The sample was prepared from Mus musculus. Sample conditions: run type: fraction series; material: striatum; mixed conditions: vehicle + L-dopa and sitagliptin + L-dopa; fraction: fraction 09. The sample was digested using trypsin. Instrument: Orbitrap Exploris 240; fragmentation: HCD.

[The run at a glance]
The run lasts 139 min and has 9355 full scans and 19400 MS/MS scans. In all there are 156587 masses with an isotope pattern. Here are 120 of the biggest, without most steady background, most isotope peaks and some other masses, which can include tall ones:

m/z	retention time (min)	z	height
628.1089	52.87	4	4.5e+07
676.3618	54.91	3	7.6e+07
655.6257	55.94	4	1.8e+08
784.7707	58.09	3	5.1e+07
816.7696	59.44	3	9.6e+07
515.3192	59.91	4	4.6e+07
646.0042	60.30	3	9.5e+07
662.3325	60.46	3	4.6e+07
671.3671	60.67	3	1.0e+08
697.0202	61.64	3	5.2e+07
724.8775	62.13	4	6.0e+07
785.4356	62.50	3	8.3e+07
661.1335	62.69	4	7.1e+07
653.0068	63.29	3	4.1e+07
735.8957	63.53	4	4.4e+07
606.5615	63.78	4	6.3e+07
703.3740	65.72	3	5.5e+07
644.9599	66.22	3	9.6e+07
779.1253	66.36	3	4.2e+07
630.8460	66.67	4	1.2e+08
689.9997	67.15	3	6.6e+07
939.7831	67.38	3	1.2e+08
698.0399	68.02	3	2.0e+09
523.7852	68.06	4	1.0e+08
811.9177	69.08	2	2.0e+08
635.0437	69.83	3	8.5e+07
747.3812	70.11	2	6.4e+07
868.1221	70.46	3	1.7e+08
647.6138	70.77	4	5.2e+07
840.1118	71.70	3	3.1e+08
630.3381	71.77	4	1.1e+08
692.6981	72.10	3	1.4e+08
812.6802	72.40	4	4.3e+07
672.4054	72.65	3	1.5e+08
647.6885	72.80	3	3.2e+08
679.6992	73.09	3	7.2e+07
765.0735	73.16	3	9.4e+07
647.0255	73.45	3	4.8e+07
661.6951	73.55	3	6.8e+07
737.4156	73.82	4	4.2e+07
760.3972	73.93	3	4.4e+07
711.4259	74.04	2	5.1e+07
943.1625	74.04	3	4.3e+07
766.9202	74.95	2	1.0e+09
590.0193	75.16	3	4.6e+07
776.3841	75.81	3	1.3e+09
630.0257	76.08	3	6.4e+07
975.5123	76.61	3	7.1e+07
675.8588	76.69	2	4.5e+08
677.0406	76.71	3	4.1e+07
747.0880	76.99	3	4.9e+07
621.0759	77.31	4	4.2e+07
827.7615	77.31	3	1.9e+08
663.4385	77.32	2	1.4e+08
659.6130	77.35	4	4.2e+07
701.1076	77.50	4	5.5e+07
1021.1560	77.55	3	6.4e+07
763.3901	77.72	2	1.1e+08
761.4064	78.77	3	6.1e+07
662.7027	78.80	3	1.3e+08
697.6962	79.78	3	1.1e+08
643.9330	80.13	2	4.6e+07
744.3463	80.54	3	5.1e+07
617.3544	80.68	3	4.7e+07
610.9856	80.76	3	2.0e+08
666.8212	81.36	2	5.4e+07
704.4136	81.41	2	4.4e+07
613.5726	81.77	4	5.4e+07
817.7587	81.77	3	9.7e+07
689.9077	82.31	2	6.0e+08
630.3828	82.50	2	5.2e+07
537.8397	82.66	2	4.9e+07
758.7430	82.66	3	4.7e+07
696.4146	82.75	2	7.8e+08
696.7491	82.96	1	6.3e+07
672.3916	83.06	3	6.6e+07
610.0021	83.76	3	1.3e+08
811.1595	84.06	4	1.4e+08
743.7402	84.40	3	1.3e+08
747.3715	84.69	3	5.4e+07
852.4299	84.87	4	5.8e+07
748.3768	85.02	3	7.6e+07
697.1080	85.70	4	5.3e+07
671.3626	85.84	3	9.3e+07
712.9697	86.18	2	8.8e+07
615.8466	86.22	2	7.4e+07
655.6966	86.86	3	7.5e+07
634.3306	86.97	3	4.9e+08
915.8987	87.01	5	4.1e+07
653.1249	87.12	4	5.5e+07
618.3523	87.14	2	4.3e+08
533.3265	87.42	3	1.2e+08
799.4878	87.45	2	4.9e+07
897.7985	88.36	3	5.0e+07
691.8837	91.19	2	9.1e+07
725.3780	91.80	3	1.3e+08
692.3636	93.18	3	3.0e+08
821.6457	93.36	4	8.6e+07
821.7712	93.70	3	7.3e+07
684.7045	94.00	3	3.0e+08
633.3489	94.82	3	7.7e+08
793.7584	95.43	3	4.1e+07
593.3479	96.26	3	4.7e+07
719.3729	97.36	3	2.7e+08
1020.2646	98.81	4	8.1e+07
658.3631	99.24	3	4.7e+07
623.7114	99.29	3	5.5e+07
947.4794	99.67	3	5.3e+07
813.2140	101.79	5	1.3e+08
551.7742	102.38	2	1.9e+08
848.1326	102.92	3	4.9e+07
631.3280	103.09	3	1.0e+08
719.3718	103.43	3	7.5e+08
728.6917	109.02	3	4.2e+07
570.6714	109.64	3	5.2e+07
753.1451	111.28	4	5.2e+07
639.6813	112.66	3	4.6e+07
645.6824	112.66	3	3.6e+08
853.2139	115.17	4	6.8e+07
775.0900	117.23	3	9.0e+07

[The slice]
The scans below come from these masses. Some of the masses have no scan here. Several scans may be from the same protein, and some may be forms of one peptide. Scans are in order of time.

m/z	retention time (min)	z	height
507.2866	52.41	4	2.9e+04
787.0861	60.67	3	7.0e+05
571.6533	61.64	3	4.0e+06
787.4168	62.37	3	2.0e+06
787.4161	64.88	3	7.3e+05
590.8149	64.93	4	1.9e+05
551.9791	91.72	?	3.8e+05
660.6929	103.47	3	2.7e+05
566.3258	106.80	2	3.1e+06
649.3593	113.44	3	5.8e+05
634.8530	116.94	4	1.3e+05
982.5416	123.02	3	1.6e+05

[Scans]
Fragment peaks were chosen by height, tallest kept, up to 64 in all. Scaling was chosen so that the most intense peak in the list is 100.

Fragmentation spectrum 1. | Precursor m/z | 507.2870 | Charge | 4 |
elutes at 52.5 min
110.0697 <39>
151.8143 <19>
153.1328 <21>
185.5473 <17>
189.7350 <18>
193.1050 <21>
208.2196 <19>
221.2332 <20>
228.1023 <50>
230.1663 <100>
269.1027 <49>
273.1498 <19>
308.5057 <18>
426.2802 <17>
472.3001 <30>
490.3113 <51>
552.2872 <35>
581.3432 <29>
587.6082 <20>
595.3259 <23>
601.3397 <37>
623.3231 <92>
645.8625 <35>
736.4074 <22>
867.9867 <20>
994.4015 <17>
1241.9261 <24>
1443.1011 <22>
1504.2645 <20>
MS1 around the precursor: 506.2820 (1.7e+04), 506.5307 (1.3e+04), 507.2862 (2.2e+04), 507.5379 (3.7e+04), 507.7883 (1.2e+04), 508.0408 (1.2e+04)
Labelled peaks: none
Peptide candidates: no confident match

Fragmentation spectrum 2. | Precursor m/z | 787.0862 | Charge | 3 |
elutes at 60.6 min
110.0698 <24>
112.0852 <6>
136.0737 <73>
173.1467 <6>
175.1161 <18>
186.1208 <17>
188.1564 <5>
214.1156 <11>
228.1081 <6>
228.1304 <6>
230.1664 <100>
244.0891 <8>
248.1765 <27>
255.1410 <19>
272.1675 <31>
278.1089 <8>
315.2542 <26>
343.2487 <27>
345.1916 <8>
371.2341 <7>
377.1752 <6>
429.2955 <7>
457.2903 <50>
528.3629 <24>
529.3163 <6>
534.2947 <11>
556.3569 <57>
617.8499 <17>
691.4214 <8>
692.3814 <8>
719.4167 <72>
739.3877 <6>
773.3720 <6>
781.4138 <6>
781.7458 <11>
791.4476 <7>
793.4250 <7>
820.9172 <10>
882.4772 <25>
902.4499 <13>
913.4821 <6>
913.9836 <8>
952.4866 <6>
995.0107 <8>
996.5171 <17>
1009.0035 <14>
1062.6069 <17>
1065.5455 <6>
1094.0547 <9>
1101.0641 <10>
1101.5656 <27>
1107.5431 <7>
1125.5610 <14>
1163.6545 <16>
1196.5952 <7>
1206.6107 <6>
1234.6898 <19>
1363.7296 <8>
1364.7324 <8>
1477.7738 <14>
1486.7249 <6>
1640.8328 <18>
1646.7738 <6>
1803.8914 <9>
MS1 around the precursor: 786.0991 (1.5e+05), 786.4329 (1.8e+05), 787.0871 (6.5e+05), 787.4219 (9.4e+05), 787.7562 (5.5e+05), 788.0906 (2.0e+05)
Labelled peaks: 175.1161 = y1, 272.1675 = y2, 371.2341 = y3, 186.1208 = y3^2+, 534.2947 = y4, 1062.6069 = y7, 1163.6545 = y8, 1234.6898 = y9, 617.8499 = y9^2+, 1363.7296 = y10, 1477.7738 = y11, 739.3877 = y11^2+, 1640.8328 = y12, 820.9172 = y12^2+, 1803.8914 = y13, 902.4499 = y13^2+, 1009.0035 = y15^2+, 343.2487 = b1, 457.2903 = b2, 556.3569 = b3, 719.4167 = b4, 882.4772 = b5, 996.5171 = b6, 1125.5610 = b7, 1196.5952 = b8, 913.4821 = b12^2+, 995.0107 = b13^2+, 255.1410 = y2-17, 1107.5431 = b7-18, 315.2542 = a1, 429.2955 = a2, 528.3629 = a3, 691.4214 = a4, 781.4138 = prec-17^3+, 214.1156 = int(NV), 244.0891 = int(NE), 278.1089 = int(YN), 377.1752 = int(NVY), 692.3814 = int(GNK[+229.1629]Y), 112.0852 = immonium R-17, 136.0737 = immonium Y, 230.1664 = cleaved tag, 781.7458 = prec-17^3+ iso1, 913.9836 = b12^2+ iso1, 1364.7324 = y10 iso1
Peptide candidates:
1. [+229.1629]-INVYYNEATGNK[+229.1629]YVPR (99%)

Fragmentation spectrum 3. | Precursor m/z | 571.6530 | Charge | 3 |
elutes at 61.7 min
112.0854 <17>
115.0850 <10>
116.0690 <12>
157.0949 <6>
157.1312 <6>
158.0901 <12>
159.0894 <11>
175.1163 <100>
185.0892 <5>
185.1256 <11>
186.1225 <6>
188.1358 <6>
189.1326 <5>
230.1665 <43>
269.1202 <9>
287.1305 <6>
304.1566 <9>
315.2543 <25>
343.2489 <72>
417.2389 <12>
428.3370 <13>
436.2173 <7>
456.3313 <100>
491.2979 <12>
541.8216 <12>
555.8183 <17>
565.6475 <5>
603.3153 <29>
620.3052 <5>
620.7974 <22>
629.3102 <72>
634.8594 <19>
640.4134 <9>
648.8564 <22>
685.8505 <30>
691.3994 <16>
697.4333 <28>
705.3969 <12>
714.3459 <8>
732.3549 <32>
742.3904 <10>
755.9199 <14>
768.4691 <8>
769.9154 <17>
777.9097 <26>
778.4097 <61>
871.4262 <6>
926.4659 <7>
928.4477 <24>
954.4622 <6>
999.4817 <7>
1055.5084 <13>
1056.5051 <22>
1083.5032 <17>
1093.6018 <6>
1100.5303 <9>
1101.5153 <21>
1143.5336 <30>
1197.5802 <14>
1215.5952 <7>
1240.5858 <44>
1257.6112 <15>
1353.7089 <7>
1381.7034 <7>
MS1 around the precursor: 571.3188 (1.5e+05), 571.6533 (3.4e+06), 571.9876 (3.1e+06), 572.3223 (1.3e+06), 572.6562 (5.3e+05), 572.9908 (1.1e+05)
Labelled peaks: 175.1163 = y1, 304.1566 = y2, 417.2389 = y3, 603.3153 = y4, 732.3549 = y5, 1257.6112 = y11, 629.3102 = y11^2+, 685.8505 = y12^2+, 343.2489 = b1, 456.3313 = b2, 640.4134 = b4, 697.4333 = b5, 768.4691 = b6, 491.2979 = b8^2+, 555.8183 = b9^2+, 648.8564 = b10^2+, 705.3969 = b11^2+, 769.9154 = b12^2+, 158.0901 = y1-17, 287.1305 = y2-17, 714.3459 = y5-18, 871.4262 = y6-17, 436.2173 = y6-17^2+, 928.4477 = y7-17, 999.4817 = y8-17, 1056.5051 = y9-17, 1143.5336 = y10-17, 1240.5858 = y11-17, 620.3052 = y11-18^2+, 620.7974 = y11-17^2+, 1093.6018 = b9-17, 315.2543 = a1, 428.3370 = a2, 565.6475 = prec-18^3+, 157.0949 = int(PS-28), 185.0892 = int(PS), 112.0854 = immonium R-17, 159.0894 = immonium W, 230.1665 = cleaved tag
Peptide candidates:
1. [+229.1629]-LIPSGAGREWLER (99%)

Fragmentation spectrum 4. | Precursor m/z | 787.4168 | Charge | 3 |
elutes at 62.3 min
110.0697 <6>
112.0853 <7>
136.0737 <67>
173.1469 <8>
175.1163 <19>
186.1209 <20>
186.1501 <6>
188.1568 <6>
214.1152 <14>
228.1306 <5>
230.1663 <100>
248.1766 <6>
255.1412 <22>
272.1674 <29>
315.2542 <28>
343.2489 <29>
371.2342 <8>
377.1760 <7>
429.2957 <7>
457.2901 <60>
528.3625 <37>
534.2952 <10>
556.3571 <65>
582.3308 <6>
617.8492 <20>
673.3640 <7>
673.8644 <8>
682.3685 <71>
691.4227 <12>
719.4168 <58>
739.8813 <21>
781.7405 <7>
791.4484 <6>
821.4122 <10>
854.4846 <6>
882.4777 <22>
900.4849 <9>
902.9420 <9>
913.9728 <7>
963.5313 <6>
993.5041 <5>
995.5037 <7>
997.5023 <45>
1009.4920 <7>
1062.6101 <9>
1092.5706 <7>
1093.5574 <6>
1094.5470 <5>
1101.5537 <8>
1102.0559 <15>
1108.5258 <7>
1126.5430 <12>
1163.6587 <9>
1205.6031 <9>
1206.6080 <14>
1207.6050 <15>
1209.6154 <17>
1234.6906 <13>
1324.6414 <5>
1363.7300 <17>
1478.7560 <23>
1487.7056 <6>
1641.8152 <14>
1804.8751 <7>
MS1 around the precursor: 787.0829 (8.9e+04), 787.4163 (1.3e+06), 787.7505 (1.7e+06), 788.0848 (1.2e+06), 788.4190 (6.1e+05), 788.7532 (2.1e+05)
Against scan 2, the neutral mass is about 0.99 Da heavier. Shared peaks include that scan's y3, y3^2+, y4, y7, y8, y9, y9^2+ and y10. Shifted by that mass, divided by the ion's charge: scan 2's b6 to 997.5023, b7 to 1126.5430, b12^2+ to 913.9728, b13^2+ to 995.5037, y11 to 1478.7560.
Labelled peaks: 175.1163 = y1, 272.1674 = y2, 371.2342 = y3, 186.1209 = y3^2+, 534.2952 = y4, 1062.6101 = y7, 1163.6587 = y8, 582.3308 = y8^2+, 1234.6906 = y9, 617.8492 = y9^2+, 1363.7300 = y10, 682.3685 = y10^2+, 1478.7560 = y11, 739.8813 = y11^2+, 1641.8152 = y12, 821.4122 = y12^2+, 1804.8751 = y13, 902.9420 = y13^2+, 1009.4920 = y15^2+, 343.2489 = b1, 457.2901 = b2, 556.3571 = b3, 719.4168 = b4, 882.4777 = b5, 997.5023 = b6, 1126.5430 = b7, 913.9728 = b12^2+, 995.5037 = b13^2+, 1093.5574 = b15^2+, 255.1412 = y2-17, 673.3640 = y10-18^2+, 1108.5258 = b7-18, 315.2542 = a1, 429.2957 = a2, 528.3625 = a3, 691.4227 = a4, 854.4846 = a5, 781.7405 = prec-17^3+, 214.1152 = int(NV), 377.1760 = int(NVY), 112.0853 = immonium R-17, 136.0737 = immonium Y, 230.1663 = cleaved tag, 673.8644 = y10-18^2+ iso1
Peptide candidates:
1. [+229.1629]-INVYYN[+0.9840]EATGNK[+229.1629]YVPR (99%)

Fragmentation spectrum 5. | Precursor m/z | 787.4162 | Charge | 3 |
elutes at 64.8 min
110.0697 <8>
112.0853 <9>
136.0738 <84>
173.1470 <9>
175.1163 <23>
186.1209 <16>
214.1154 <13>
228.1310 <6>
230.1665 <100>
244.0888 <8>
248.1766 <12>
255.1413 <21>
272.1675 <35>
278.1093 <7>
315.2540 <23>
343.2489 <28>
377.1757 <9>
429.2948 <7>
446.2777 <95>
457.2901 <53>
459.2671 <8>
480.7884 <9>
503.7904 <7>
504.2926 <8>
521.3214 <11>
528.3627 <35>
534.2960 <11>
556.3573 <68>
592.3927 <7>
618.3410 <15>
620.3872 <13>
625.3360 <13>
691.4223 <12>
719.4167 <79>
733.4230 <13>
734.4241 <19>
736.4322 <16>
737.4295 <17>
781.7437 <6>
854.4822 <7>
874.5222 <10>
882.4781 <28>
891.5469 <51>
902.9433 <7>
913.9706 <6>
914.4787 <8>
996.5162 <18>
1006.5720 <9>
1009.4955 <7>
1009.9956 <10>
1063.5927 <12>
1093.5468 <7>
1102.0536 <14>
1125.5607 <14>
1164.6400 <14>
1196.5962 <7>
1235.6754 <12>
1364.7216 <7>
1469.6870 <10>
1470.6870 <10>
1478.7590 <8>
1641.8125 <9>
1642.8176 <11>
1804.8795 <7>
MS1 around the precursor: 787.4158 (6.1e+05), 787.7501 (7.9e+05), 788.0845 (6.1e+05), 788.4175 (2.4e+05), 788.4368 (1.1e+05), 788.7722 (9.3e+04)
The same precursor as scan 4, but 3 min later. A modification may sit on another residue here, which would move the fragments between the two sites. Recurring here: that scan's y2, y3^2+, y4, y11, y12, y13, y13^2+ and y15^2+.
Labelled peaks: 175.1163 = y1, 272.1675 = y2, 186.1209 = y3^2+, 534.2960 = y4, 891.5469 = y5, 446.2777 = y5^2+, 1006.5720 = y6, 503.7904 = y6^2+, 1063.5927 = y7, 1164.6400 = y8, 1235.6754 = y9, 618.3410 = y9^2+, 1364.7216 = y10, 1478.7590 = y11, 1641.8125 = y12, 1804.8795 = y13, 902.9433 = y13^2+, 1009.4955 = y15^2+, 343.2489 = b1, 457.2901 = b2, 556.3573 = b3, 719.4167 = b4, 882.4781 = b5, 996.5162 = b6, 1125.5607 = b7, 1196.5962 = b8, 1469.6870 = b11, 913.9706 = b12^2+, 255.1413 = y2-17, 874.5222 = y5-17, 315.2540 = a1, 429.2948 = a2, 528.3627 = a3, 691.4223 = a4, 854.4822 = a5, 781.7437 = prec-17^3+, 214.1154 = int(NV), 244.0888 = int(NE), 278.1093 = int(YN), 377.1757 = int(NVY), 521.3214 = int(K[+229.1629]Y), 620.3872 = int(K[+229.1629]YV), 112.0853 = immonium R-17, 136.0738 = immonium Y, 230.1665 = cleaved tag, 504.2926 = y6^2+ iso1, 914.4787 = b12^2+ iso1, 1009.9956 = y15^2+ iso1, 1470.6870 = b11 iso1, 1642.8176 = y12 iso1
Peptide candidates:
1. [+229.1629]-INVYYNEATGN[+0.9840]K[+229.1629]YVPR (99%)

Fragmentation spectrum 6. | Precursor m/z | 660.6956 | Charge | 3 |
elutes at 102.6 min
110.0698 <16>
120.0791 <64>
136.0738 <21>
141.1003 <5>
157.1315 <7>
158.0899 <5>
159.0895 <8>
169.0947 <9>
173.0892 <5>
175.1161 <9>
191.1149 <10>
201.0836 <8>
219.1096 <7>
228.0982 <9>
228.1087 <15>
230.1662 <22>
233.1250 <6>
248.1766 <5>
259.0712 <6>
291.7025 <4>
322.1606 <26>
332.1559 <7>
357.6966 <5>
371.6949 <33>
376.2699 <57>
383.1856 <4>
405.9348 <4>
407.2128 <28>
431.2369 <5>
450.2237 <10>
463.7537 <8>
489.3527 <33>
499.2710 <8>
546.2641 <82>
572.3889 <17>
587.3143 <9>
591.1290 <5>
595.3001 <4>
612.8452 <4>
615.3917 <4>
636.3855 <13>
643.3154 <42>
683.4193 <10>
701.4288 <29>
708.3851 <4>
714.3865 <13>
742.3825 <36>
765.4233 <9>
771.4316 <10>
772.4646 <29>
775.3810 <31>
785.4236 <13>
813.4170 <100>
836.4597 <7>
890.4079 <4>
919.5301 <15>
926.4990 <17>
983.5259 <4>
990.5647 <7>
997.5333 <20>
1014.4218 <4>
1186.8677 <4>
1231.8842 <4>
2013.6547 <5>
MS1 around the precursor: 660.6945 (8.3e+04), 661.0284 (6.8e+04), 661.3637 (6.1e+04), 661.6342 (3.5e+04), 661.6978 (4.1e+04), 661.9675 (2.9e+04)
Labelled peaks: 376.2699 = y1, 489.3527 = y2, 636.3855 = y3, 765.4233 = y4, 836.4597 = y5, 983.5259 = y6, 431.2369 = b2, 546.2641 = b3, 643.3154 = b4, 742.3825 = b5, 813.4170 = b6, 926.4990 = b7, 997.5333 = b8, 572.3889 = y3-64, 701.4288 = y4-64, 772.4646 = y5-64, 919.5301 = y6-64, 990.5647 = y7-64, 714.3865 = a5, 785.4236 = a6, 173.0892 = int(AE-28), 191.1149 = int(AF-28), 201.0836 = int(AE), 219.1096 = int(AF), 383.1856 = int(DPVA), 120.0791 = immonium F, 230.1662 = cleaved tag
Peptide candidates:
1. [+229.1629]-SNDPVALAFAEM[+15.9949]LK[+229.1629] (90%)

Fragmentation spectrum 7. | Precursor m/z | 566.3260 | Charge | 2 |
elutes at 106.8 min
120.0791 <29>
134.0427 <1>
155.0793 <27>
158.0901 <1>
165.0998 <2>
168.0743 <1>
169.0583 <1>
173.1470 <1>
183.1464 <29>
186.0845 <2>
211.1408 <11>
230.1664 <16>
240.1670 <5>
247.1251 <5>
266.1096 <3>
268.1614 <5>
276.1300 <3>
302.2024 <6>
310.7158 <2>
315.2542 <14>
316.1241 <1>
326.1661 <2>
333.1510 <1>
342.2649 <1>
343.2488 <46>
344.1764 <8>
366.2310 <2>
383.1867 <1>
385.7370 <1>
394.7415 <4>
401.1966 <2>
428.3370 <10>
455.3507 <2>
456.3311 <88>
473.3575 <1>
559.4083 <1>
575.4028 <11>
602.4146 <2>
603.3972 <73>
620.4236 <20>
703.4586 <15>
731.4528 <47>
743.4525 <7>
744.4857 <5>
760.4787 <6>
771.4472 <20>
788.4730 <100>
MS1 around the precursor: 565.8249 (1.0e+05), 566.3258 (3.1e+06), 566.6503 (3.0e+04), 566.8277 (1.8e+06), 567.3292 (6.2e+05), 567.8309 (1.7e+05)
Labelled peaks: 134.0427 = y1, 247.1251 = y2, 344.1764 = y3, 401.1966 = y4, 343.2488 = b1, 456.3311 = b2, 603.3972 = b3, 731.4528 = b4, 788.4730 = b5, 326.1661 = y3-18, 383.1867 = y4-18, 771.4472 = b5-17, 315.2542 = a1, 428.3370 = a2, 575.4028 = a3, 703.4586 = a4, 760.4787 = a5, 155.0793 = int(GP), 158.0901 = int(QG-28), 183.1464 = int(PL-28), 186.0845 = int(QG), 211.1408 = int(PL), 268.1614 = int(GPL), 276.1300 = int(FQ), 333.1510 = int(FQG), 120.0791 = immonium F, 230.1664 = cleaved tag
Peptide candidates:
1. [+229.1629]-LIFQGPLD (99%)

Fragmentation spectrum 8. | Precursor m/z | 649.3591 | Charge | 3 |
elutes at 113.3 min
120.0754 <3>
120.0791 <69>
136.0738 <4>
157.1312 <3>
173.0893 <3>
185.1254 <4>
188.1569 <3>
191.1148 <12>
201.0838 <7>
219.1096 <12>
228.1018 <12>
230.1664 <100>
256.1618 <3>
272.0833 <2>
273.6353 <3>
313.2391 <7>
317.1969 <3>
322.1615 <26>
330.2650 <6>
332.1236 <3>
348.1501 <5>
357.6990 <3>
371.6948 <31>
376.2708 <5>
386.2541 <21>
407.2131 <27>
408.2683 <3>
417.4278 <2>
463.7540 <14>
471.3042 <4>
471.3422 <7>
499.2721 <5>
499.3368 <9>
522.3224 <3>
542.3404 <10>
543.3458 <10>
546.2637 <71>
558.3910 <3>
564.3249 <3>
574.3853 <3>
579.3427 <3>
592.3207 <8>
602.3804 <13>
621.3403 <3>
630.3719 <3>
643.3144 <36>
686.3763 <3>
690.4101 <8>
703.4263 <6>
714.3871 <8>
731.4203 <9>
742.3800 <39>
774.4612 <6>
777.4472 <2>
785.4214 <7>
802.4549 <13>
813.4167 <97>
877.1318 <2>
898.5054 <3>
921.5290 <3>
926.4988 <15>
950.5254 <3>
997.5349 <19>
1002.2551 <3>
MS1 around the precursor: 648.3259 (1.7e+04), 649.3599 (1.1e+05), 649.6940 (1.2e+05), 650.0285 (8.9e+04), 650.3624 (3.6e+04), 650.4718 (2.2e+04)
Labelled peaks: none
Peptide candidates: no reliable match

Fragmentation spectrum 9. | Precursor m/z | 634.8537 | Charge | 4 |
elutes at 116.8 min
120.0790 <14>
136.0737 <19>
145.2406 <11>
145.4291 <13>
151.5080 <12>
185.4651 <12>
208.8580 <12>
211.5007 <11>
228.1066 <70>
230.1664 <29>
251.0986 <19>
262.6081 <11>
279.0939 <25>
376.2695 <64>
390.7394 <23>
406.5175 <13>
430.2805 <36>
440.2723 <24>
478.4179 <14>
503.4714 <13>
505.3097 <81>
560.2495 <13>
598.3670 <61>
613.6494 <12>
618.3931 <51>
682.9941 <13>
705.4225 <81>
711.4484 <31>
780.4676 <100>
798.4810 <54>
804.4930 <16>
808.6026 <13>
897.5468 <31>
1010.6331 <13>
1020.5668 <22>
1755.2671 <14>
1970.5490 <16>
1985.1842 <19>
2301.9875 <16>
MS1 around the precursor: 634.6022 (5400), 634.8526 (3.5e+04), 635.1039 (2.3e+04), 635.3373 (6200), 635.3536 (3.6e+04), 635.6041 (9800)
Labelled peaks: 376.2695 = y1, 505.3097 = y2, 618.3931 = y3, 705.4225 = y4, 804.4930 = y5, 1020.5668 = y7, 430.2805 = b2, 598.3670 = b4, 711.4484 = b5, 798.4810 = b6, 897.5468 = b7, 1010.6331 = b8, 780.4676 = b6-18, 251.0986 = int(DY-28), 279.0939 = int(DY), 136.0737 = immonium Y, 230.1664 = cleaved tag
Peptide candidates:
1. [+229.1629]-LSPALSVILDYDTDVSLEK[+229.1629] (99%)

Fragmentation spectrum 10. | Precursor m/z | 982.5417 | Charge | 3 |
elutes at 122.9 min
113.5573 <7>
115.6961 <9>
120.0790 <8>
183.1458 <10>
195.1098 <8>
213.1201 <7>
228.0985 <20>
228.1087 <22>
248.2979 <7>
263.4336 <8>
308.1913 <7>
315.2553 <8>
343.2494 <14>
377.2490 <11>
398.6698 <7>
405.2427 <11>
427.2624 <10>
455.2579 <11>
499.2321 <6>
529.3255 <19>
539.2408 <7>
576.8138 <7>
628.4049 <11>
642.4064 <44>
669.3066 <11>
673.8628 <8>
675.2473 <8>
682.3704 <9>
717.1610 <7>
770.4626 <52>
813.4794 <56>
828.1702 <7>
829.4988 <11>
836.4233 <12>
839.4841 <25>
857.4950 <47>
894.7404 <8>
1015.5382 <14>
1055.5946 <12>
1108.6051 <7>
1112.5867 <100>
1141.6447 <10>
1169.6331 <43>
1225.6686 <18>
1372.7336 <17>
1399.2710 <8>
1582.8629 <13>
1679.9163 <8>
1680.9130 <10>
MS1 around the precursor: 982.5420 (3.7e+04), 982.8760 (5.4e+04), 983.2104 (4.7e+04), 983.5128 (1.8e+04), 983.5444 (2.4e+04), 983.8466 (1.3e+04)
Labelled peaks: 628.4049 = y6, 813.4794 = y8, 1015.5382 = y10, 1112.5867 = y11, 1225.6686 = y12, 1372.7336 = y13, 1582.8629 = y15, 1679.9163 = y16, 343.2494 = b1, 529.3255 = b2, 642.4064 = b3, 770.4626 = b4, 857.4950 = b5, 1055.5946 = b7, 1169.6331 = b9, 427.2624 = y4-17, 839.4841 = b5-18, 315.2553 = a1, 829.4988 = a5, 1141.6447 = a9, 195.1098 = int(PP), 308.1913 = int(PPI), 405.2427 = int(PPPI), 455.2579 = int(PPIF), 120.0790 = immonium F, 1680.9130 = y16 iso1
Peptide candidates:
1. [+229.1629]-LWLQSPTGGPPPIFLPSDGQALVLGR (99%)

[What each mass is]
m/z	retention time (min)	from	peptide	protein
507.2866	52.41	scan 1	unknown	-
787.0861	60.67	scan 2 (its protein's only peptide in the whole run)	[+229.1629]-INVYYNEATGNK[+229.1629]YVPR	Tubb2b (rests on one peptide)
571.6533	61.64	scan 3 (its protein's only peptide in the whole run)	[+229.1629]-LIPSGAGREWLER	Rabac1 (rests on one peptide)
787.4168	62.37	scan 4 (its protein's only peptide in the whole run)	[+229.1629]-INVYYN[+0.9840]EATGNK[+229.1629]YVPR	Tubb2b (rests on one peptide)
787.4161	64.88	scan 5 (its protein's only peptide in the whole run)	[+229.1629]-INVYYNEATGN[+0.9840]K[+229.1629]YVPR	Tubb2b (rests on one peptide)
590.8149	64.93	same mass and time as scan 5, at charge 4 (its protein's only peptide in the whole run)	[+229.1629]-INVYYNEATGN[+0.9840]K[+229.1629]YVPR	Tubb2b (rests on one peptide)
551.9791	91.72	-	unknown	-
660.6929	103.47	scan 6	[+229.1629]-SNDPVALAFAEM[+15.9949]LK[+229.1629]	Tmod2
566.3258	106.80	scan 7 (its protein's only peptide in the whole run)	[+229.1629]-LIFQGPLD	Peli1 (or a close relative) (rests on one peptide)
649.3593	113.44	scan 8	unknown	-
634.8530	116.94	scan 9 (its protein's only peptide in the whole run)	[+229.1629]-LSPALSVILDYDTDVSLEK[+229.1629]	Drd1 (rests on one peptide)
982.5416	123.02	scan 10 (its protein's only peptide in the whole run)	[+229.1629]-LWLQSPTGGPPPIFLPSDGQALVLGR	Pnkp (rests on one peptide)